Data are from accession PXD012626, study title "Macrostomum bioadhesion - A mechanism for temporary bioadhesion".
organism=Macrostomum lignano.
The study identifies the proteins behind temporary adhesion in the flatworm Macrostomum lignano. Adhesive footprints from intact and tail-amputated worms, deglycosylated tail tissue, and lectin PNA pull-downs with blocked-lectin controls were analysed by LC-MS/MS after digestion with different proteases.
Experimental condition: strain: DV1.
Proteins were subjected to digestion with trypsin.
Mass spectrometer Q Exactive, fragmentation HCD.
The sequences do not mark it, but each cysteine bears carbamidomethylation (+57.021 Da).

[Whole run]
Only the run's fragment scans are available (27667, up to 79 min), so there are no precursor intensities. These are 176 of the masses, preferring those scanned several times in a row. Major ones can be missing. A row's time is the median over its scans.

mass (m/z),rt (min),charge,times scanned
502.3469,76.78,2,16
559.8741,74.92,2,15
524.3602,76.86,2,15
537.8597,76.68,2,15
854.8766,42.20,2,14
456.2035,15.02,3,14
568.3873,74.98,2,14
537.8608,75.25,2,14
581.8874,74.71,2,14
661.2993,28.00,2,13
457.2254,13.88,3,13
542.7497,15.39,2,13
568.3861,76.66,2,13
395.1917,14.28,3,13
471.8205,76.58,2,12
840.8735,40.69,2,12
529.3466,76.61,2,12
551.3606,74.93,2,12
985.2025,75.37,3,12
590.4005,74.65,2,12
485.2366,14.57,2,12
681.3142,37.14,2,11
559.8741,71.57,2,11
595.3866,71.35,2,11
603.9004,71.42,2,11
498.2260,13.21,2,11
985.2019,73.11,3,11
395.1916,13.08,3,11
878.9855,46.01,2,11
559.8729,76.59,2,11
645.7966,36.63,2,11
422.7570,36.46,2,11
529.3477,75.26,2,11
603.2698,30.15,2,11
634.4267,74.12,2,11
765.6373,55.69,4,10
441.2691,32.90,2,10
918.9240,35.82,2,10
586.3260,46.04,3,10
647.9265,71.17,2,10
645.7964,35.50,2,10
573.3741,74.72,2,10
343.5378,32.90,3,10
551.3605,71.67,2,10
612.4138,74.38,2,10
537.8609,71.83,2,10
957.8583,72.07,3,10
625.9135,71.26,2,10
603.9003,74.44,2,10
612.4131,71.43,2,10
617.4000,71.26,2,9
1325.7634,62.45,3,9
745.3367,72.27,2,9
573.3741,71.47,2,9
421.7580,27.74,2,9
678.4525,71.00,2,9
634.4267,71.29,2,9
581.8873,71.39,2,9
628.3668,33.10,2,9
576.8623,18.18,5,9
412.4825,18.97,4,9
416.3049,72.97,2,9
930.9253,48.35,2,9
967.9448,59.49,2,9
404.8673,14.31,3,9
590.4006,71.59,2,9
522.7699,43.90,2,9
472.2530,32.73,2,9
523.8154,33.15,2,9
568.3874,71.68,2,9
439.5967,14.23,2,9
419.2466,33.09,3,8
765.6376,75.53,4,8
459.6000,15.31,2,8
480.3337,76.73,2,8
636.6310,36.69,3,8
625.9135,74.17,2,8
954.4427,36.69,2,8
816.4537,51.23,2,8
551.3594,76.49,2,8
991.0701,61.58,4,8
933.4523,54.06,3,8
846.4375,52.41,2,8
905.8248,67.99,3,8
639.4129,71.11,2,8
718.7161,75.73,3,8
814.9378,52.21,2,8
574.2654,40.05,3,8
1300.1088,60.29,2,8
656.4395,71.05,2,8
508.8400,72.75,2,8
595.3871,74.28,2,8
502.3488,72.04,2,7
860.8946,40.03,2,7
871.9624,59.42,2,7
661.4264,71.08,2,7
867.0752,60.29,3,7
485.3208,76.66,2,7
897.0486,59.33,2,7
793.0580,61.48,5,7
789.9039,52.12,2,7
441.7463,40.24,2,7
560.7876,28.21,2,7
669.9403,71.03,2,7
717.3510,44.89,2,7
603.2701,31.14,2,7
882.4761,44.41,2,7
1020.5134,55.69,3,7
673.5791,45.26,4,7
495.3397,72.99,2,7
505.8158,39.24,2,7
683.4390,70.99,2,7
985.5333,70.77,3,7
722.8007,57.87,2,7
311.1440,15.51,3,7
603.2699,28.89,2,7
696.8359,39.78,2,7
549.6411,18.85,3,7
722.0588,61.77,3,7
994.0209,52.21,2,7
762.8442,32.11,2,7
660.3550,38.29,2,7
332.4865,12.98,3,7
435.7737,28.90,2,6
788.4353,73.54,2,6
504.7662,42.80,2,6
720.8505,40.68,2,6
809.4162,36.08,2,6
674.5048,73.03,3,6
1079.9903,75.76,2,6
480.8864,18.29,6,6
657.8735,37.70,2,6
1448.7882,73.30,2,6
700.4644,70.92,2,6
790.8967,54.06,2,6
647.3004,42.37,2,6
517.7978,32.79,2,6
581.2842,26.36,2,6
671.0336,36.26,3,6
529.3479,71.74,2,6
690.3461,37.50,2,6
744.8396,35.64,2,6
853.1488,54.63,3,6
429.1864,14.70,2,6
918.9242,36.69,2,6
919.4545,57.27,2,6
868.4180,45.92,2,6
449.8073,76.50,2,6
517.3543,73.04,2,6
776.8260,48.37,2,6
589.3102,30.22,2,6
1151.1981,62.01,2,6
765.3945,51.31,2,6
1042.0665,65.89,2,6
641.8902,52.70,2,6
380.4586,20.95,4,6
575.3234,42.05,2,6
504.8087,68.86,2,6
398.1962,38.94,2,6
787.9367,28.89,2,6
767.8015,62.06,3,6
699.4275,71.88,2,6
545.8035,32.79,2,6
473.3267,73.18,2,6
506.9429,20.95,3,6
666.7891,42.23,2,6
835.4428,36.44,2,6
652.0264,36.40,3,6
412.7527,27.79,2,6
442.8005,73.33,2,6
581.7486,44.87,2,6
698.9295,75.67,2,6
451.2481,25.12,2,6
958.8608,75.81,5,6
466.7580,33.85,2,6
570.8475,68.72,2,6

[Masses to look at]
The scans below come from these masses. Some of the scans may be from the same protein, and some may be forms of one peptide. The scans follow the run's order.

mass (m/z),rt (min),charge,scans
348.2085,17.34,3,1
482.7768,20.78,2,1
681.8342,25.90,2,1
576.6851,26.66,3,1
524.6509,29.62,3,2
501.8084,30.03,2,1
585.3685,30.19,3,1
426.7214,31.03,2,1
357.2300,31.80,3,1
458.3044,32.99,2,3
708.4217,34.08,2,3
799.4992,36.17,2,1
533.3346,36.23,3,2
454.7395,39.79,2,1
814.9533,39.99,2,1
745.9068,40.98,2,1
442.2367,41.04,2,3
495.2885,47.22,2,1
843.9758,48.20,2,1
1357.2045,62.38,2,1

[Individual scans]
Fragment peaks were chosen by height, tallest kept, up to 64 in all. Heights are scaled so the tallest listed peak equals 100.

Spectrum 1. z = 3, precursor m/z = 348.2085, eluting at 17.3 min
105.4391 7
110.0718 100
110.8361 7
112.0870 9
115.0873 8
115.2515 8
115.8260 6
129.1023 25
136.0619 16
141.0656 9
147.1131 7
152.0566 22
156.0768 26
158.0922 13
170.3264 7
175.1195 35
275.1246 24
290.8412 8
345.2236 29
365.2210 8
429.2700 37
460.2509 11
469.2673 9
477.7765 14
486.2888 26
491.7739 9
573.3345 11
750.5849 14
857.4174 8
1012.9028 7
Likeliest peptide: ANKRLDGLR
Assignment confidence: confident
Source protein: 60S ribosomal protein L13 (BOX15_Mlig006280g1, A0A267FI49)
What each peak is: imm. R-NH3 = 112.0870; a2 = 158.0922; y1 = 175.1195; y3 = 345.2236; y6 2+ = 365.2210; y7 2+ = 429.2700; y4 = 460.2509; y8-NH3 2+ = 477.7765; y8 2+ = 486.2888; y5 = 573.3345

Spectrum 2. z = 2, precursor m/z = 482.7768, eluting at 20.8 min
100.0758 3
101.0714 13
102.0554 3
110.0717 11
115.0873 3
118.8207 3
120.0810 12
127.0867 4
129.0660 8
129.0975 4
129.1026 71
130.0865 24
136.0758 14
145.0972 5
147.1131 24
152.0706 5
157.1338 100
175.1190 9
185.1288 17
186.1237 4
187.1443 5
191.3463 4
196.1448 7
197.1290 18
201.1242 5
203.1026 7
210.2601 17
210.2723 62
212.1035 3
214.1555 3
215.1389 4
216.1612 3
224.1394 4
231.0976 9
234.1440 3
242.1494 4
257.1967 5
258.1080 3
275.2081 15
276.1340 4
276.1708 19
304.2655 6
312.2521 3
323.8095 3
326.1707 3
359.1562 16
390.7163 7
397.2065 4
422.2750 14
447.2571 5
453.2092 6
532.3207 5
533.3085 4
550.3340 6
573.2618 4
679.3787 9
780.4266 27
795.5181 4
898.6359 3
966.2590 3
Likeliest peptide: ALTEQFKK
Assignment confidence: confident
Source protein: Uncharacterized protein (BOX15_Mlig013047g1, A0A267GL87)
What each peak is: imm. Q = 101.0714; imm. E = 102.0554; imm. F = 120.0810; y1-H2O = 129.1026; y1-NH3 = 130.0865; y1 = 147.1131; a2 = 157.1338; b2 = 185.1288; y2-H2O = 257.1967; y2 = 275.2081; int(TEQ) = 359.1562; y6 2+ = 390.7163; b4-H2O = 397.2065; y3 = 422.2750; y7 2+ = 447.2571; y4-H2O = 532.3207; y4-NH3 = 533.3085; y4 = 550.3340; y5 = 679.3787; y6 = 780.4266

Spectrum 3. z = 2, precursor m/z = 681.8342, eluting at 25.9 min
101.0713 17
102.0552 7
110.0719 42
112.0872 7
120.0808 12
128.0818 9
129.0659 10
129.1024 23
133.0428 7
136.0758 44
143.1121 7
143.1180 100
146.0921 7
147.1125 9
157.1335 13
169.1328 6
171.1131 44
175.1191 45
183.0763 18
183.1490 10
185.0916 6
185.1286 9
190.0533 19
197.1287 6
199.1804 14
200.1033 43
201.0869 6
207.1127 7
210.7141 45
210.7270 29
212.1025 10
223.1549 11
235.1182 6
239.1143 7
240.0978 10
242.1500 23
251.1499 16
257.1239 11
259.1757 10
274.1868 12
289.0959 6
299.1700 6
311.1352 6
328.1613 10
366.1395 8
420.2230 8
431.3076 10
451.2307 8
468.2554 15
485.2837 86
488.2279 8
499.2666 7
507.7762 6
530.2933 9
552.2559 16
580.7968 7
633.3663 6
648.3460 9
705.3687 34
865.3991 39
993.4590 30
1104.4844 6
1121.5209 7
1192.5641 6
Likeliest peptide: GIAQQCGYPNVR
Assignment confidence: confident
Source protein: Uncharacterized protein (BOX15_Mlig013047g1, A0A267GL87)
What each peak is: imm. Q = 101.0713; imm. R-NH3 = 112.0872; imm. C(cam) = 133.0428; imm. Y = 136.0758; a2 = 143.1180; int(IA-CO) = 157.1335; b2 = 171.1131; y1 = 175.1191; int(IA) = 185.1286; int(AQ) = 200.1033; int(PN) = 212.1025; b3 = 242.1500; int(QQ) = 257.1239; y2 = 274.1868; int(QC) = 289.0959; int(AQQ) = 328.1613; y4-NH3 = 468.2554; y4 = 485.2837; y5 = 648.3460; y6 = 705.3687; y7 = 865.3991; y8 = 993.4590; y9-NH3 = 1104.4844; y9 = 1121.5209; y10 = 1192.5641

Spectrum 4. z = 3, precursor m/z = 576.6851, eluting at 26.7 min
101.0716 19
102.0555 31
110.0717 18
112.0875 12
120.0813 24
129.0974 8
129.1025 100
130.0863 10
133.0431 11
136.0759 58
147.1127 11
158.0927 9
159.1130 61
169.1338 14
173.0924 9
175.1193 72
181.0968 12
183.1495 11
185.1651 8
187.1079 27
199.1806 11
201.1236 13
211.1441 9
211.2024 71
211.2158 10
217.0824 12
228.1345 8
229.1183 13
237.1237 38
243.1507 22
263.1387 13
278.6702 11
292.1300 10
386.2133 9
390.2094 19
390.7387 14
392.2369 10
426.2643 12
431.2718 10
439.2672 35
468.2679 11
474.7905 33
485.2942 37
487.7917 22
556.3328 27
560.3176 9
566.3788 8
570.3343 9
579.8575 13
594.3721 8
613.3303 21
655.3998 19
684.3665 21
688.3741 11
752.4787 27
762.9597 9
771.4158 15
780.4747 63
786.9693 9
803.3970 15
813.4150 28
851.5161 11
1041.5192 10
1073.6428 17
Likeliest peptide: SVVQRPLPPVVAPGRR
Assignment confidence: confident
Source protein: 60S ribosomal protein L13 (BOX15_Mlig006280g1, A0A267FI49)
What each peak is: imm. Q = 101.0716; imm. R-NH3 = 112.0875; y1-NH3 = 158.0927; a2 = 159.1130; y1 = 175.1193; int(PL-CO) = 183.1495; b2 = 187.1079; int(PL) = 211.1441; int(VQ) = 228.1345; y4 2+ = 243.1507; y5 2+ = 278.6702; b7 2+ = 390.7387; y8 2+ = 426.2643; b8 2+ = 439.2672; y4-NH3 = 468.2679; y9 2+ = 474.7905; y4 = 485.2942; b9 2+ = 487.7917; y5 = 556.3328; b5 = 570.3343; y11 2+ = 579.8575; y6 = 655.3998; a7 = 752.4787; y14-NH3 2+ = 762.9597; b7 = 780.4747; y8 = 851.5161; b10 = 1073.6428

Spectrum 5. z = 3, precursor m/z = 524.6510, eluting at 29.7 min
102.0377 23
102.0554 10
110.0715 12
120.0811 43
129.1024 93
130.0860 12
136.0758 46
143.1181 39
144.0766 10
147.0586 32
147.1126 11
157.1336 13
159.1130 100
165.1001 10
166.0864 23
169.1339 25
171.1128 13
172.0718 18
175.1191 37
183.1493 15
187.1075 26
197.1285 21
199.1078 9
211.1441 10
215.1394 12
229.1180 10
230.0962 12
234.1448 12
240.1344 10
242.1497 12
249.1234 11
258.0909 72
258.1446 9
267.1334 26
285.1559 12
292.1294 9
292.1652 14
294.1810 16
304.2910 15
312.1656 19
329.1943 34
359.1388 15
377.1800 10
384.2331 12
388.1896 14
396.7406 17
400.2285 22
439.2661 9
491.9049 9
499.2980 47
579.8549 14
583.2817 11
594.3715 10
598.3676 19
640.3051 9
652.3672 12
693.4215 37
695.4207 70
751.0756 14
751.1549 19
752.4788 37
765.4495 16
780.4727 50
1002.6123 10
Compared with scan 4, this peptide measures about 156.10 Da lighter. Recurring here: scan 4's b2, b7, b8 2+ and y1. Shifted by that mass, divided by the ion's charge: scan 4's y4 to 329.1943 (y3 here), y4 2+ to 165.1001 (y3 2+ here), y5 to 400.2285 (y4 here), y6 to 499.2980 (y5 here), y8 to 695.4207 (y7 here).
Likeliest peptide: SVVQRPLPPVVAPGR
Assignment confidence: confident
Source protein: 60S ribosomal protein L13 (BOX15_Mlig006280g1, A0A267FI49)
What each peak is: a2 = 159.1130; y3 2+ = 165.1001; y1 = 175.1191; b2 = 187.1075; int(PPV) = 294.1810; y3-NH3 = 312.1656; y3 = 329.1943; int(VQR) = 384.2331; y8 2+ = 396.7406; y4 = 400.2285; b8 2+ = 439.2661; y5 = 499.2980; y11 2+ = 579.8549; y6 = 598.3676; y13 2+ = 693.4215; y7 = 695.4207; a7 = 752.4788; b7 = 780.4727; y10 = 1002.6123

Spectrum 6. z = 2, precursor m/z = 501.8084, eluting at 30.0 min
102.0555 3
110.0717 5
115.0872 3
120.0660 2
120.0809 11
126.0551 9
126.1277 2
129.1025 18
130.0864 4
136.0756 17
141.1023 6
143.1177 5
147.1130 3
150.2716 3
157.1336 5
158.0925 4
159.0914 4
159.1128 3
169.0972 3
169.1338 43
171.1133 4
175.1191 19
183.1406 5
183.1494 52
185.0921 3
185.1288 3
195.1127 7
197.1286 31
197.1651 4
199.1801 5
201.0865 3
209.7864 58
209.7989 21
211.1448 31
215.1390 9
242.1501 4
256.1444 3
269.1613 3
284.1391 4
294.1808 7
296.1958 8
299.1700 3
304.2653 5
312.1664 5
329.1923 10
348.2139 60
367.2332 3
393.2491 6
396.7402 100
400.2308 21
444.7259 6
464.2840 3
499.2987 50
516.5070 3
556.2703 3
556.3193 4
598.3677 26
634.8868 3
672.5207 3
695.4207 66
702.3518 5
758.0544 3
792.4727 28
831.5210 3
Compared with scan 5, the neutral mass is about 569.33 Da lighter. The peaks in common include that scan's y1, y3, y4, y5, y6, y7 and y8 2+. Moved by the same mass: scan 5's b7 to 211.1448 (b2 here).
Likeliest peptide: PLPPVVAPGR
Assignment confidence: confident
Source protein: 60S ribosomal protein L13 (BOX15_Mlig006280g1, A0A267FI49)
What each peak is: int(AP-CO) = 141.1023; int(VA-CO) = 143.1177; y1-NH3 = 158.0925; int(AP) = 169.0972; int(PV-CO) = 169.1338; int(VA) = 171.1133; y1 = 175.1191; a2 = 183.1494; int(PP) = 195.1127; int(PV) = 197.1286; b2 = 211.1448; int(PPV) = 294.1808; int(PVV) = 296.1958; y3-NH3 = 312.1664; y3 = 329.1923; y7 2+ = 348.2139; int(PVVA) = 367.2332; int(PPVV) = 393.2491; y8 2+ = 396.7402; y4 = 400.2308; int(PPVVA) = 464.2840; y5 = 499.2987; y6 = 598.3677; y7 = 695.4207; y8 = 792.4727

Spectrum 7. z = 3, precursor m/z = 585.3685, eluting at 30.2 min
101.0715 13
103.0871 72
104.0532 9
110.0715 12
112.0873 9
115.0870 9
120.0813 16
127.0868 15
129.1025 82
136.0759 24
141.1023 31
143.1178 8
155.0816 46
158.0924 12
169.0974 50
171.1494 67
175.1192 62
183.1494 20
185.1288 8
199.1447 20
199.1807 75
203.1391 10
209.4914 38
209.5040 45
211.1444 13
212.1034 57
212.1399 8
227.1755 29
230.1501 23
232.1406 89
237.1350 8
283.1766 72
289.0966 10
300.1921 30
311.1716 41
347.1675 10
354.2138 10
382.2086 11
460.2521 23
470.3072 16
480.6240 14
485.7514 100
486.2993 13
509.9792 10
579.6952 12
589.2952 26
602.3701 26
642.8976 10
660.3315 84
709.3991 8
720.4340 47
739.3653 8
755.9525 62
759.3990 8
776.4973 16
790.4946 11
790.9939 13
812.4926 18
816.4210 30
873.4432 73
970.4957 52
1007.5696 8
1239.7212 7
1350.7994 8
Likeliest peptide: LIAPRPVNGPLRPVVR
Assignment confidence: likely
Source protein: 60S ribosomal protein L13 (BOX15_Mlig006280g1, A0A267FI49), if the peptide is right
What each peak is: imm. R-NH3 = 112.0873; y1-NH3 = 158.0924; y1 = 175.1192; a2 = 199.1807; b2 = 227.1755; int(PVN) = 311.1716; int(NGPL) = 382.2086; y4 = 470.3072; y13 3+ = 486.2993; y14 3+ = 509.9792; p-NH3 3+ = 579.6952; y11 2+ = 602.3701; b12 2+ = 642.8976; y13-NH3 2+ = 720.4340; y14-NH3 2+ = 755.9525; b15 2+ = 790.4946; b15 2+ M+1 = 790.9939; y15-NH3 2+ = 812.4926
Probable second peptide in the scan: VVPGGVAELDGR, charge 2, m/z 584.82; its peaks: b2 = 199.1447; y2 = 232.1406; y3 = 347.1675; y4 = 460.2521; y5 = 589.2952; y6 = 660.3315; y7 = 759.3990; y8 = 816.4210; y9 = 873.4432; y10 = 970.4957

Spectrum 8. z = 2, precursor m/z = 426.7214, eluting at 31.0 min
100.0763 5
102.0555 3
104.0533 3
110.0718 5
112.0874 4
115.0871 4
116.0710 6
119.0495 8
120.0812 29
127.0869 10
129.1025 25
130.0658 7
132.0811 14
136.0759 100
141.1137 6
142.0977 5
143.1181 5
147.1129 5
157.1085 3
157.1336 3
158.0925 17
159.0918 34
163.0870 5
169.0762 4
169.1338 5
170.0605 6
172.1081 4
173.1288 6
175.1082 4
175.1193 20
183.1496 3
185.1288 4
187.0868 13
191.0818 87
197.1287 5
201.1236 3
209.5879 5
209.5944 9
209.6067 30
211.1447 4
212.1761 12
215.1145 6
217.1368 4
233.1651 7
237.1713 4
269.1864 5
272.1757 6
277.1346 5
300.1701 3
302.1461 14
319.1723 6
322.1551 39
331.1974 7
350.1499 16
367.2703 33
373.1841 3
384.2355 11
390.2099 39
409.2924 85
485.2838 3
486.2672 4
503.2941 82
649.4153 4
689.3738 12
Likeliest peptide: YWLASGR
Assignment confidence: confident
Source protein: Uncharacterized protein (BOX15_Mlig013047g1, A0A267GL87)
What each peak is: imm. R-NH3 = 112.0874; imm. Y = 136.0759; y1-H2O = 157.1085; int(LA-CO) = 157.1336; y1-NH3 = 158.0925; imm. W = 159.0918; y1 = 175.1193; int(LA) = 185.1288; y2-NH3 = 215.1145; int(WL-CO) = 272.1757; int(WL) = 300.1701; y3-NH3 = 302.1461; y3 = 319.1723; a2 = 322.1551; b2 = 350.1499; y4-NH3 = 373.1841; y4 = 390.2099; y5-H2O = 485.2838; y5-NH3 = 486.2672; y5 = 503.2941; y6 = 689.3738

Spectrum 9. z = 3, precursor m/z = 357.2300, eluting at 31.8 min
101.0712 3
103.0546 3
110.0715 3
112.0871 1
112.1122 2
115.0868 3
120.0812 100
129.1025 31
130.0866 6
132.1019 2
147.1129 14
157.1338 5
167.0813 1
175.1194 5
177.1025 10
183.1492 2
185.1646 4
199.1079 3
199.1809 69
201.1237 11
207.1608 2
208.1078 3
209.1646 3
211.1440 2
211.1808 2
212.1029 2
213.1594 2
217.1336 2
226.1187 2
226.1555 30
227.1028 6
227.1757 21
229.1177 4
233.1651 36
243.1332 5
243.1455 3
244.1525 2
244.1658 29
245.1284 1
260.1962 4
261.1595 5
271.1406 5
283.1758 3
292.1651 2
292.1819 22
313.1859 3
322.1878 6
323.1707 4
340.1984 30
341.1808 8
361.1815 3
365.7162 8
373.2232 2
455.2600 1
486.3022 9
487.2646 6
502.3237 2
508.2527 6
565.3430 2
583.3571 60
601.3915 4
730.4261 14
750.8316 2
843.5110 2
Likeliest peptide: LILFPKNPK
Assignment confidence: confident
Source protein: 60S ribosomal protein L13 (BOX15_Mlig006280g1, A0A267FI49)
What each peak is: imm. F = 120.0812; y1-H2O = 129.1025; y1-NH3 = 130.0866; y1 = 147.1129; a2 = 199.1809; b2-H2O = 209.1646; int(NP) = 212.1029; int(FP-CO) = 217.1336; y2-H2O = 226.1555; b2 = 227.1757; int(LF-CO) = 233.1651; int(KN) = 243.1455; y2 = 244.1658; int(FP) = 245.1284; int(LF) = 261.1595; y5 2+ = 292.1819; y3-H2O = 340.1984; y3-NH3 = 341.1808; y6 2+ = 365.7162; int(FPK) = 373.2232; y4 = 486.3022; int(FPKN) = 487.2646; y5 = 583.3571; y6 = 730.4261; y7 = 843.5110

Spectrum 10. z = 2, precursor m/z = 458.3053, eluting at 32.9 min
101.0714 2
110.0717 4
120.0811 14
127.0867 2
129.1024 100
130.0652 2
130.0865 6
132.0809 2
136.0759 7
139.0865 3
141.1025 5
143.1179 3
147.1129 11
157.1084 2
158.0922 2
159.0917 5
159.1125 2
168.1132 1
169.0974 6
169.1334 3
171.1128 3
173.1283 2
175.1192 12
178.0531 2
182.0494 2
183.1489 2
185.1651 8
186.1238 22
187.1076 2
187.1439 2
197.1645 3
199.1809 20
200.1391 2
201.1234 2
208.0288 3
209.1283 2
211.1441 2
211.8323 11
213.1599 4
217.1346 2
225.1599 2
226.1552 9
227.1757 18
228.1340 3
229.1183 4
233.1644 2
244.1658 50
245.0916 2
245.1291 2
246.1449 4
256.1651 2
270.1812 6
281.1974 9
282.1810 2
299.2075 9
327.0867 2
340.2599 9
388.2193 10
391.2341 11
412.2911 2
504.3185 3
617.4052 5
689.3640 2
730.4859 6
Likeliest peptide: GKLILFPK
Assignment confidence: confident
Source protein: 60S ribosomal protein L13 (BOX15_Mlig006280g1, A0A267FI49)
What each peak is: imm. F = 120.0811; y1-H2O = 129.1024; y1-NH3 = 130.0865; y1 = 147.1129; b2-H2O = 168.1132; b2-NH3 = 169.0974; b2 = 186.1238; y2-H2O = 226.1552; y2 = 244.1658; b3-H2O = 281.1974; b3-NH3 = 282.1810; b3 = 299.2075; int(LIL) = 340.2599; y3 = 391.2341; b4 = 412.2911; y4 = 504.3185; y5 = 617.4052; y6 = 730.4859

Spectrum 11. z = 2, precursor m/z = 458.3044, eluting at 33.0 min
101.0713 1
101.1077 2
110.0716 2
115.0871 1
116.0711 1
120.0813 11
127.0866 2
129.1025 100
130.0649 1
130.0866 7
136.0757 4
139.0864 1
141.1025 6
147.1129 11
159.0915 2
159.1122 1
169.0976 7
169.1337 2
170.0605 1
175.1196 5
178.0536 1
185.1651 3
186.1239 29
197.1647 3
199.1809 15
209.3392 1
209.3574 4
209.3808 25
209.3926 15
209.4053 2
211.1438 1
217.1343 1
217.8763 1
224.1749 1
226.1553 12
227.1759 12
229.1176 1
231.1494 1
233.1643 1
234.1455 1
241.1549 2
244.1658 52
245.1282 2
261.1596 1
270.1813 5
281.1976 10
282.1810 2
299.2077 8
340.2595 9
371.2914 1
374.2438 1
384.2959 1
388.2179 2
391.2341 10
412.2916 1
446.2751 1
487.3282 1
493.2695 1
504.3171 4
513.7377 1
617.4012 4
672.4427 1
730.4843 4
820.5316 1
The same precursor as scan 10 and at about the same time. The peaks in common include that scan's b3, b4, y1, y2, y3, y4, y5 and y6.
Likeliest peptide: GKLILFPK
Assignment confidence: confident
Source protein: 60S ribosomal protein L13 (BOX15_Mlig006280g1, A0A267FI49)
What each peak is: imm. K = 101.1077; imm. F = 120.0813; y1-H2O = 129.1025; y1-NH3 = 130.0866; y1 = 147.1129; b2-NH3 = 169.0976; b2 = 186.1239; y2-H2O = 226.1553; y2 = 244.1658; b3-H2O = 281.1976; b3-NH3 = 282.1810; b3 = 299.2077; int(LIL) = 340.2595; int(ILF) = 374.2438; a4 = 384.2959; y3 = 391.2341; b4 = 412.2916; int(LILF) = 487.3282; y4 = 504.3171; y5 = 617.4012; b6 = 672.4427; y6 = 730.4843

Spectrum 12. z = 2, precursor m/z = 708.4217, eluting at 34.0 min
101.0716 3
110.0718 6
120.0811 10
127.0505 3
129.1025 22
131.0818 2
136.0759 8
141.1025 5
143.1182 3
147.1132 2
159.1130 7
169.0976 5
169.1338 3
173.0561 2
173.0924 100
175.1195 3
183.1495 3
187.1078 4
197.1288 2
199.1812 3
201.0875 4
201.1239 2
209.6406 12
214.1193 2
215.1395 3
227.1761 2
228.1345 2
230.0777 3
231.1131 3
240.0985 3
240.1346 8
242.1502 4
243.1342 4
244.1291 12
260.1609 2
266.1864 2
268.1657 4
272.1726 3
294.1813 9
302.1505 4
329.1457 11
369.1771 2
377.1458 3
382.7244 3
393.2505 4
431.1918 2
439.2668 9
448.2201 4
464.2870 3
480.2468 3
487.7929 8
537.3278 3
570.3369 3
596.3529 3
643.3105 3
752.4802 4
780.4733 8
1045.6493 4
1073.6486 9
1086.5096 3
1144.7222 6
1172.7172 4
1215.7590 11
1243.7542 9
Relative to scan 5, this peptide measures about 156.10 Da lighter. Shared peaks include scan 5's b2, b7 and b8 2+. Shifted by that mass: scan 5's y3 to 173.0924 (y2 here), y4 to 244.1291 (y3 here).
Likeliest peptide: SVVQRPLPPVVAPG
Assignment confidence: confident
Source protein: 60S ribosomal protein L13 (BOX15_Mlig006280g1, A0A267FI49)
What each peak is: imm. Q = 101.0716; a2 = 159.1130; b2-H2O = 169.0976; int(PV-CO) = 169.1338; y2 = 173.0924; b2 = 187.1078; int(PV) = 197.1288; int(VQ) = 228.1345; y3 = 244.1291; b3-H2O = 268.1657; int(PPV) = 294.1813; int(PPVV) = 393.2505; b8 2+ = 439.2668; int(PPVVA) = 464.2870; b9 2+ = 487.7929; b10 2+ = 537.3278; b5 = 570.3369; a7 = 752.4802; b7 = 780.4733; a10 = 1045.6493; b10 = 1073.6486; a11 = 1144.7222; b11 = 1172.7172; a12 = 1215.7590; b12 = 1243.7542

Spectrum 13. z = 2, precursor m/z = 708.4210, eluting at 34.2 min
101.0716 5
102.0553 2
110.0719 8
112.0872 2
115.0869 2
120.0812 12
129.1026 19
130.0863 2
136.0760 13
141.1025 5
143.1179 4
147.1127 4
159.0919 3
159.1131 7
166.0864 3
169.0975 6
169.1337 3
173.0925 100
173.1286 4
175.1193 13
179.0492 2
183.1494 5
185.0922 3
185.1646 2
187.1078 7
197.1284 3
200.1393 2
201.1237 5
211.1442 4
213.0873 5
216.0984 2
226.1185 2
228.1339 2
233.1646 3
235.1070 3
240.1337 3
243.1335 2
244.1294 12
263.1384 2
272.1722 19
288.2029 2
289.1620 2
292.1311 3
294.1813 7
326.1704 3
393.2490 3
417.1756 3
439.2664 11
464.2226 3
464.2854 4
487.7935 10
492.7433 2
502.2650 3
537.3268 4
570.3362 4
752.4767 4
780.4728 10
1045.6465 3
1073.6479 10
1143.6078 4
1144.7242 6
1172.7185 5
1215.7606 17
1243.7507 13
Same precursor as scan 12 and at about the same time. The peaks in common include that scan's b8 2+, b9 2+, b10, b10 2+, b11, b12, y2 and y3.
Likeliest peptide: SVVQRPLPPVVAPG
Assignment confidence: confident
Source protein: 60S ribosomal protein L13 (BOX15_Mlig006280g1, A0A267FI49)
What each peak is: imm. Q = 101.0716; imm. R-NH3 = 112.0872; a2 = 159.1131; b2-H2O = 169.0975; int(PV-CO) = 169.1337; y2 = 173.0925; int(PL-CO) = 183.1494; b2 = 187.1078; int(PV) = 197.1284; int(VQ-CO) = 200.1393; int(PL) = 211.1442; y3-H2O = 226.1185; int(VQ) = 228.1339; y3 = 244.1294; int(PPV) = 294.1813; int(PPVV) = 393.2490; b8 2+ = 439.2664; int(PPVVA) = 464.2854; b9 2+ = 487.7935; b10 2+ = 537.3268; b5 = 570.3362; a7 = 752.4767; b7 = 780.4728; a10 = 1045.6465; b10 = 1073.6479; a11 = 1144.7242; b11 = 1172.7185; a12 = 1215.7606; b12 = 1243.7507

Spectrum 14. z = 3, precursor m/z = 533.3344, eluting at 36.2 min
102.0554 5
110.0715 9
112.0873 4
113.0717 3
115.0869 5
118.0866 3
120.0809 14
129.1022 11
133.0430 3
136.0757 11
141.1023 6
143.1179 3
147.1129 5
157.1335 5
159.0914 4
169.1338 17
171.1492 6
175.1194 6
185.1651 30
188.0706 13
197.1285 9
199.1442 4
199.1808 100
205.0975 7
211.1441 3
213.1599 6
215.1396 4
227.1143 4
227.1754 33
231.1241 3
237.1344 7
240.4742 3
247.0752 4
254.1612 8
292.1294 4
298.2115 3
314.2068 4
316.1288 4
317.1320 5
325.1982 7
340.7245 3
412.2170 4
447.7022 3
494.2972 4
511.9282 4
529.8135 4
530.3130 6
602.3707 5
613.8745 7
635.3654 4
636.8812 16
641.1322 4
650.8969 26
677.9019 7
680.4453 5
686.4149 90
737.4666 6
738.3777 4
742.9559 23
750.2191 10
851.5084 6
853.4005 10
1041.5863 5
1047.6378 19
Likeliest peptide: LIAPRPVNGPLRPVV
Assignment confidence: confident
Source protein: 60S ribosomal protein L13 (BOX15_Mlig006280g1, A0A267FI49)
What each peak is: imm. R-NH3 = 112.0873; y1 = 118.0866; int(PV-CO) = 169.1338; int(PV) = 197.1285; y2-H2O = 199.1442; a2 = 199.1808; int(PL) = 211.1441; b2 = 227.1754; int(PR) = 254.1612; b3 = 298.2115; y3 = 314.2068; int(APR) = 325.1982; y6 2+ = 340.7245; y11 2+ = 602.3707; y12 2+ = 650.8969; y13-NH3 2+ = 677.9019; y6 = 680.4453; y13 2+ = 686.4149; y7 = 737.4666; y14 2+ = 742.9559; y8 = 851.5084; y10 = 1047.6378

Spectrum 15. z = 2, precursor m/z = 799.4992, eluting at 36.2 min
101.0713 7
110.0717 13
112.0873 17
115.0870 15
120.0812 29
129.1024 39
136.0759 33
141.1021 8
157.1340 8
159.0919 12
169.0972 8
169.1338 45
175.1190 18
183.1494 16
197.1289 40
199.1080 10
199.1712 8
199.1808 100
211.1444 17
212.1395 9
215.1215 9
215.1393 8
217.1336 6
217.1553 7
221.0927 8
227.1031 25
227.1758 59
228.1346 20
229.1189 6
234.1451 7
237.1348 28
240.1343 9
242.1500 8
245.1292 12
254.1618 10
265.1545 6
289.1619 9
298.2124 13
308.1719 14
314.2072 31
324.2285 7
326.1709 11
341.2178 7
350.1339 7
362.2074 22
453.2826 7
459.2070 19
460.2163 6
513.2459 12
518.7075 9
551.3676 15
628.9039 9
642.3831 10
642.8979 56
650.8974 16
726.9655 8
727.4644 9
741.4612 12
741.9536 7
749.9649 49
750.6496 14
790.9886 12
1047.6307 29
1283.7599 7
The same neutral mass as scan 14, at another charge and at about the same time. Shared peaks include that scan's b2, b3, y3, y10 and y12 2+.
Likeliest peptide: LIAPRPVNGPLRPVV
Assignment confidence: likely
Source protein: 60S ribosomal protein L13 (BOX15_Mlig006280g1, A0A267FI49), if the peptide is right
What each peak is: imm. R-NH3 = 112.0873; a2 = 199.1808; y2 = 217.1553; b2 = 227.1758; b3 = 298.2124; y3 = 314.2072; y4-NH3 = 453.2826; b5 = 551.3676; y12-NH3 2+ = 642.3831; b12 2+ = 642.8979; y12 2+ = 650.8974; p-NH3 2+ = 790.9886; y10 = 1047.6307; y12-NH3 = 1283.7599

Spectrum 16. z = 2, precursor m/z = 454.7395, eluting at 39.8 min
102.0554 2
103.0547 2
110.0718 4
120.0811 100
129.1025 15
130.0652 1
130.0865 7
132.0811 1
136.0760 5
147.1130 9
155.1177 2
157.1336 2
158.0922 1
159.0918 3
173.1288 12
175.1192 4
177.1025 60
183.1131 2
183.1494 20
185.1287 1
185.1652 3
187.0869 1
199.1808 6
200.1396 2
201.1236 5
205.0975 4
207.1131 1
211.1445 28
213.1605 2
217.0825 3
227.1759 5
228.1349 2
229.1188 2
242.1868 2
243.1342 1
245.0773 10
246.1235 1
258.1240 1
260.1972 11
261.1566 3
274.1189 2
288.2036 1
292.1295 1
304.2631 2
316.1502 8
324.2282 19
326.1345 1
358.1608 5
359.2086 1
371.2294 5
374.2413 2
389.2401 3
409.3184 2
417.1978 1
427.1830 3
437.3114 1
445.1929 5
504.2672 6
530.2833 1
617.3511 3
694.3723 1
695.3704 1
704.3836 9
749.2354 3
Likeliest peptide: GFSLDELK
Assignment confidence: confident
Source protein: 60S ribosomal protein L13 (BOX15_Mlig006280g1, A0A267FI49)
What each peak is: imm. E = 102.0554; imm. F = 120.0811; y1-H2O = 129.1025; y1-NH3 = 130.0865; y1 = 147.1130; int(SL-CO) = 173.1288; a2 = 177.1025; int(SL-H2O) = 183.1131; b2-H2O = 187.0869; int(SL) = 201.1236; b2 = 205.0975; int(DE-CO) = 217.0825; int(LD) = 229.1188; y2-H2O = 242.1868; int(EL) = 243.1342; int(DE) = 245.0773; y2 = 260.1972; b3-H2O = 274.1189; b3 = 292.1295; int(SLD) = 316.1502; int(LDE) = 358.1608; y3-H2O = 371.2294; y3 = 389.2401; int(SLDE) = 445.1929; y4 = 504.2672; y5 = 617.3511; y6 = 704.3836

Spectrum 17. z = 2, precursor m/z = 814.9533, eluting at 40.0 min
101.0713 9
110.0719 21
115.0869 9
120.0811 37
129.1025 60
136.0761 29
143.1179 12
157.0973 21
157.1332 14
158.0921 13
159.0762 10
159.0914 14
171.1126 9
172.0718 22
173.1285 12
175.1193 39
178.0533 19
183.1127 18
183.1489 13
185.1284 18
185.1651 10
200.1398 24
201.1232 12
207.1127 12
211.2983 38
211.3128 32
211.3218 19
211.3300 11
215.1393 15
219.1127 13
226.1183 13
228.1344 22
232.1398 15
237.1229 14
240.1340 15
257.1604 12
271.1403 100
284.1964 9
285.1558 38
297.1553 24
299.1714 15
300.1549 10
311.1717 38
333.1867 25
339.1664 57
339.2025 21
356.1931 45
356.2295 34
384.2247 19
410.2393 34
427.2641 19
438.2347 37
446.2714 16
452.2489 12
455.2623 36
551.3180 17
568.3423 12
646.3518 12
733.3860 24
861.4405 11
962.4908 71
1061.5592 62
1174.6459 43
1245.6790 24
Likeliest peptide: VGNLAIVTQSAEITGR
Assignment confidence: confident
Source protein: Uncharacterized protein (BOX15_Mlig013047g1, A0A267GL87)
What each peak is: imm. Q = 101.0713; a2 = 129.1025; b2 = 157.0973; int(LA-CO) = 157.1332; y1-NH3 = 158.0921; int(SA) = 159.0762; int(GN) = 172.0718; int(VT-CO) = 173.1285; y1 = 175.1193; int(VT-H2O) = 183.1127; int(LA) = 185.1284; int(NL-CO) = 200.1398; int(VT) = 201.1232; int(IT) = 215.1393; int(NL) = 228.1344; y2 = 232.1398; b3 = 271.1403; int(AIV) = 284.1964; int(GNL) = 285.1558; int(NLA) = 299.1714; y3 = 333.1867; int(GNLA) = 356.1931; a4 = 356.2295; b4 = 384.2247; a5 = 427.2641; b5-NH3 = 438.2347; y4 = 446.2714; b5 = 455.2623; b6-NH3 = 551.3180; b6 = 568.3423; y6 = 646.3518; y7 = 733.3860; y8 = 861.4405; y9 = 962.4908; y10 = 1061.5592; y11 = 1174.6459; y12 = 1245.6790

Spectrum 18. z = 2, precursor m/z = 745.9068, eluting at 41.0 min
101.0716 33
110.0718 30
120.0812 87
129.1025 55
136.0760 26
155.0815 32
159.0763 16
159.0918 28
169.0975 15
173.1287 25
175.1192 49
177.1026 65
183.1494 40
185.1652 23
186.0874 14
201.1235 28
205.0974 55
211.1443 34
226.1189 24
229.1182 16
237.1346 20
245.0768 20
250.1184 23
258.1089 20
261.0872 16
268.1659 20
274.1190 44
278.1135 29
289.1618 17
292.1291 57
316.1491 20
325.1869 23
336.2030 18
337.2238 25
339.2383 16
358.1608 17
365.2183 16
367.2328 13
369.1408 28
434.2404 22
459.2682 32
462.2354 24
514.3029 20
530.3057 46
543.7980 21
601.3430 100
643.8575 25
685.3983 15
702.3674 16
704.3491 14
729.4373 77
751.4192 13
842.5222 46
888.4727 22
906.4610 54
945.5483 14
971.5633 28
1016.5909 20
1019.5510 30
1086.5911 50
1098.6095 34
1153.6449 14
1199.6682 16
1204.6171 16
Relative to scan 16, the neutral mass is about 582.33 Da heavier. Shared peaks include scan 16's b2 and b3. Moved by the same mass: scan 16's y1 to 729.4373 (y7 here), y2 to 842.5222 (y8 here), y3 to 971.5633 (y9 here), y4 to 1086.5911 (y10 here), y5 to 1199.6682 (y11 here).
Likeliest peptide: GFSLDELKAAGINR
Assignment confidence: probable
Source protein: 60S ribosomal protein L13 (BOX15_Mlig006280g1, A0A267FI49)
What each peak is: imm. F = 120.0812; int(SL-CO) = 173.1287; y1 = 175.1192; a2 = 177.1026; int(SL) = 201.1235; b2 = 205.0974; int(LD) = 229.1182; int(DE) = 245.0768; b3-H2O = 274.1190; y2 = 289.1618; b3 = 292.1291; int(SLD) = 316.1491; int(LDE) = 358.1608; y7 2+ = 365.2183; y4 = 459.2682; y5 = 530.3057; y10 2+ = 543.7980; y6 = 601.3430; y12 2+ = 643.8575; y7 = 729.4373; y8 = 842.5222; y9 = 971.5633; y10 = 1086.5911; y11 = 1199.6682

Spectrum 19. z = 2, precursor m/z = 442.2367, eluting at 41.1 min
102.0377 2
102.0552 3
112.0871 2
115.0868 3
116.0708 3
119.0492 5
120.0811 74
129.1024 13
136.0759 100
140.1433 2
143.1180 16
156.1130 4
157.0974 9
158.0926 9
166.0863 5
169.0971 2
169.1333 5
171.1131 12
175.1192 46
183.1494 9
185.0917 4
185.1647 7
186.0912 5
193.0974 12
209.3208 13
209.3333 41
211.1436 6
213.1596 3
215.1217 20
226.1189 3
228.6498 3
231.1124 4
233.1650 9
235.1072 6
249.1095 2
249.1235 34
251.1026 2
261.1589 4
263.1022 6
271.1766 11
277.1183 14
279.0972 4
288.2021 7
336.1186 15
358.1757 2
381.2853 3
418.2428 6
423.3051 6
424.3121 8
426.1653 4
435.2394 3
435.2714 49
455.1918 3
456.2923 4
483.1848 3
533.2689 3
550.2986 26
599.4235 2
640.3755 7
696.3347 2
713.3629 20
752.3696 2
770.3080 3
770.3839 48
Likeliest peptide: LGYDFLR
Assignment confidence: confident
Source protein: Uncharacterized protein (BOX15_Mlig013047g1, A0A267GL87)
What each peak is: imm. R-NH3 = 112.0871; imm. F = 120.0811; imm. Y = 136.0759; a2 = 143.1180; y1-NH3 = 158.0926; b2 = 171.1131; y1 = 175.1192; int(FL-CO) = 233.1650; int(DF-CO) = 235.1072; int(YD-CO) = 251.1026; int(FL) = 261.1589; int(DF) = 263.1022; y2-NH3 = 271.1766; int(YD) = 279.0972; y2 = 288.2021; int(GYD) = 336.1186; y3-NH3 = 418.2428; int(YDF) = 426.1653; y3 = 435.2714; int(GYDF) = 483.1848; y4-NH3 = 533.2689; y4 = 550.2986; y5-NH3 = 696.3347; y5 = 713.3629; y6-H2O = 752.3696; y6 = 770.3839

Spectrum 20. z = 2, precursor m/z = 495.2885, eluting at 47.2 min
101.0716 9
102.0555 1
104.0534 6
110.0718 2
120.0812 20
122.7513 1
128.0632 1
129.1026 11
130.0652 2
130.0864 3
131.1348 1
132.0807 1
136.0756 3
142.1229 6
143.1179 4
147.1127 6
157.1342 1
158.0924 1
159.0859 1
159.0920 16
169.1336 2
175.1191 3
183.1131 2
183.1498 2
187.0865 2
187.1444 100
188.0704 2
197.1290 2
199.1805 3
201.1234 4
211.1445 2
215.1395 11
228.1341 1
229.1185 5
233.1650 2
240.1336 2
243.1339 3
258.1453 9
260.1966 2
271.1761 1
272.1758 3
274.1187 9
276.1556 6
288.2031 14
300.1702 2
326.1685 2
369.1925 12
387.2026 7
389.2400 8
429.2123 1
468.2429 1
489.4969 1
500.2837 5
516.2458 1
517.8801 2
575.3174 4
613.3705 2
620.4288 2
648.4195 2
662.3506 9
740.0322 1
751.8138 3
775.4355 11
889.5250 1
Likeliest peptide: TLIICLEK
Assignment confidence: likely
Source protein: Nuclear migration protein nudC (BOX15_Mlig027477g1, A0A267FD95), if the peptide is right
What each peak is: imm. E = 102.0555; y1-H2O = 129.1026; y1-NH3 = 130.0864; y1 = 147.1127; a2 = 187.1444; b2-H2O = 197.1290; b2 = 215.1395; int(LE) = 243.1339; y2-H2O = 258.1453; y2 = 276.1556; y3 = 389.2400; int(ICLE) = 516.2458; y5 = 662.3506; y6 = 775.4355

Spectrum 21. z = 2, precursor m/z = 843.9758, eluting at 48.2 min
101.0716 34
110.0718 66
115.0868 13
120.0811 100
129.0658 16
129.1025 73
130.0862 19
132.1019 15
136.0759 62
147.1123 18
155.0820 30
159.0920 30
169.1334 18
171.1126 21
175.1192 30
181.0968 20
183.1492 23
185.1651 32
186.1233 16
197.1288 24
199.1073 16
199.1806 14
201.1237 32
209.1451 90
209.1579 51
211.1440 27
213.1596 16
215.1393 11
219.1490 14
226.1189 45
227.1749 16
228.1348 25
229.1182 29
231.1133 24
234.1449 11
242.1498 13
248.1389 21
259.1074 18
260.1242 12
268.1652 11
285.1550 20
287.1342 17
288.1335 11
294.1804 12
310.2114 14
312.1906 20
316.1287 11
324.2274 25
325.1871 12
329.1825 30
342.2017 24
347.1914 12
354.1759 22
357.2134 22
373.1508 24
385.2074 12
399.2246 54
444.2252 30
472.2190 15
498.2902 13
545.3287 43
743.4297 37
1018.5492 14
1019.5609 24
Likeliest peptide: QFGGVQLTLPTPTLSK
Assignment confidence: likely
Source protein: Pyruvate kinase (A0A1I8GIZ3), if the peptide is right
What each peak is: a1 = 101.0716; imm. F = 120.0811; y1-H2O = 129.1025; y1-NH3 = 130.0862; y1 = 147.1123; y2 = 234.1449; a2 = 248.1389; b2-NH3 = 259.1074; int(GVQ) = 285.1550; int(TLP-H2O) = 294.1804; int(TLP) = 312.1906; b3-NH3 = 316.1287; b4-NH3 = 373.1508; int(PTLS) = 399.2246; b5-NH3 = 472.2190; y5 = 545.3287; y7 = 743.4297

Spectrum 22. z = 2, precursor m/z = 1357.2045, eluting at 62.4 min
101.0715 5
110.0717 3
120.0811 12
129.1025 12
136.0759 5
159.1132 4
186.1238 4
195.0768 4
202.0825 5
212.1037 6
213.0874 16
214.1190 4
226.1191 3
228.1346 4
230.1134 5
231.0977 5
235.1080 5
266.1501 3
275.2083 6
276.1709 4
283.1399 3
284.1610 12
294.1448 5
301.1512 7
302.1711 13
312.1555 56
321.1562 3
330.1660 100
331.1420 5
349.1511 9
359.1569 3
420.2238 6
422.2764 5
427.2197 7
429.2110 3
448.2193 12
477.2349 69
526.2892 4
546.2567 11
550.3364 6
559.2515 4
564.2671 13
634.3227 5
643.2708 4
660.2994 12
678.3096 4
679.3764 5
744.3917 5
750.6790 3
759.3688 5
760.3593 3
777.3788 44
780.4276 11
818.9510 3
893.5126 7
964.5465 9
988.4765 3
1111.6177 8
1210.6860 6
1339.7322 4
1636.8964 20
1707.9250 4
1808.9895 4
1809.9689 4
Relative to scan 2, the neutral mass is about 1748.86 Da heavier. Recurring here: that scan's y2, y3, y4, y5 and y6.
Likeliest peptide: [Acetyl]-TSVFSNVQTAPSIEVFALTEQFKK
Assignment confidence: confident
Source protein: Uncharacterized protein (BOX15_Mlig013047g1, A0A267GL87)
What each peak is: imm. Q = 101.0715; imm. F = 120.0811; y1-H2O = 129.1025; int(NV-CO) = 186.1238; int(SN) = 202.0825; int(QT-H2O) = 212.1037; b2-H2O = 213.0874; int(NV) = 214.1190; int(VQ) = 228.1346; int(QT) = 230.1134; b2 = 231.0977; int(FS) = 235.1080; y2 = 275.2083; int(FK) = 276.1709; int(SNV-H2O) = 283.1399; int(SNV) = 301.1512; a3 = 302.1711; b3-H2O = 312.1555; b3 = 330.1660; int(FSN-H2O) = 331.1420; int(FSN) = 349.1511; int(TEQ) = 359.1569; y3 = 422.2764; int(PSIE) = 427.2197; int(SNVQ) = 429.2110; int(VFSN) = 448.2193; b4 = 477.2349; int(PSIEV) = 526.2892; b5-H2O = 546.2567; y4 = 550.3364; b5 = 564.2671; b6-H2O = 660.2994; b6 = 678.3096; y5 = 679.3764; b7-H2O = 759.3688; b7-NH3 = 760.3593; b7 = 777.3788; y6 = 780.4276; y14 2+ = 818.9510; y7 = 893.5126; y8 = 964.5465; b9-H2O = 988.4765; y9 = 1111.6177; y10 = 1210.6860; y11 = 1339.7322; y14 = 1636.8964; y15 = 1707.9250; y16 = 1808.9895

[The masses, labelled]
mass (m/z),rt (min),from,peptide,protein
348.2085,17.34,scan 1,ANKRLDGLR,60S ribosomal protein L13 (A0A267FI49)
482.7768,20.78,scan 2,ALTEQFKK,Uncharacterized protein (A0A267GL87)
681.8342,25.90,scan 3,GIAQQCGYPNVR,Uncharacterized protein (A0A267GL87)
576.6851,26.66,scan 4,SVVQRPLPPVVAPGRR,60S ribosomal protein L13 (A0A267FI49)
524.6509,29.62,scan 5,SVVQRPLPPVVAPGR,60S ribosomal protein L13 (A0A267FI49)
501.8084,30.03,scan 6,PLPPVVAPGR,60S ribosomal protein L13 (A0A267FI49)
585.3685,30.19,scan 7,LIAPRPVNGPLRPVVR (uncertain),"60S ribosomal protein L13 (A0A267FI49), if the peptide is right"
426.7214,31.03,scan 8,YWLASGR,Uncharacterized protein (A0A267GL87)
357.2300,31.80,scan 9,LILFPKNPK,60S ribosomal protein L13 (A0A267FI49)
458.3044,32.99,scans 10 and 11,GKLILFPK,60S ribosomal protein L13 (A0A267FI49)
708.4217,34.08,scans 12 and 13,SVVQRPLPPVVAPG,60S ribosomal protein L13 (A0A267FI49)
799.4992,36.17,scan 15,LIAPRPVNGPLRPVV (uncertain),"60S ribosomal protein L13 (A0A267FI49), if the peptide is right"
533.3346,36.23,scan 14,LIAPRPVNGPLRPVV,60S ribosomal protein L13 (A0A267FI49)
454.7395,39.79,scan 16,GFSLDELK,60S ribosomal protein L13 (A0A267FI49)
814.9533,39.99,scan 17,VGNLAIVTQSAEITGR,Uncharacterized protein (A0A267GL87)
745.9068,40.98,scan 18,GFSLDELKAAGINR,60S ribosomal protein L13 (A0A267FI49)
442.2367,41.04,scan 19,LGYDFLR,Uncharacterized protein (A0A267GL87)
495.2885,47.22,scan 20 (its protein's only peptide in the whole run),TLIICLEK (uncertain),"Nuclear migration protein nudC (A0A267FD95), if the peptide is right (rests on one peptide)"
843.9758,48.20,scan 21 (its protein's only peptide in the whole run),QFGGVQLTLPTPTLSK (uncertain),"Pyruvate kinase (A0A1I8GIZ3), if the peptide is right (rests on one peptide)"
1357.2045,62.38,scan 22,[Acetyl]-TSVFSNVQTAPSIEVFALTEQFKK,Uncharacterized protein (A0A267GL87)

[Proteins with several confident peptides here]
- Scans 1, 4, 5, 6, 9, 10, 11, 12, 13, 14, 16 and 18: 10 peptides of 60S ribosomal protein L13 (BOX15_Mlig006280g1, A0A267FI49). These scans cover residues 47-61, 77-90, 124-134, 148-163 and 190-198 of its 210 residues. Scans 7 and 15 may belong here too.
- Scans 2, 3, 8, 17, 19 and 22: 6 peptides of Uncharacterized protein (BOX15_Mlig013047g1, A0A267GL87). These scans cover residues 2-25, 113-119, 139-150, 154-160 and 261-276 of its 407 residues.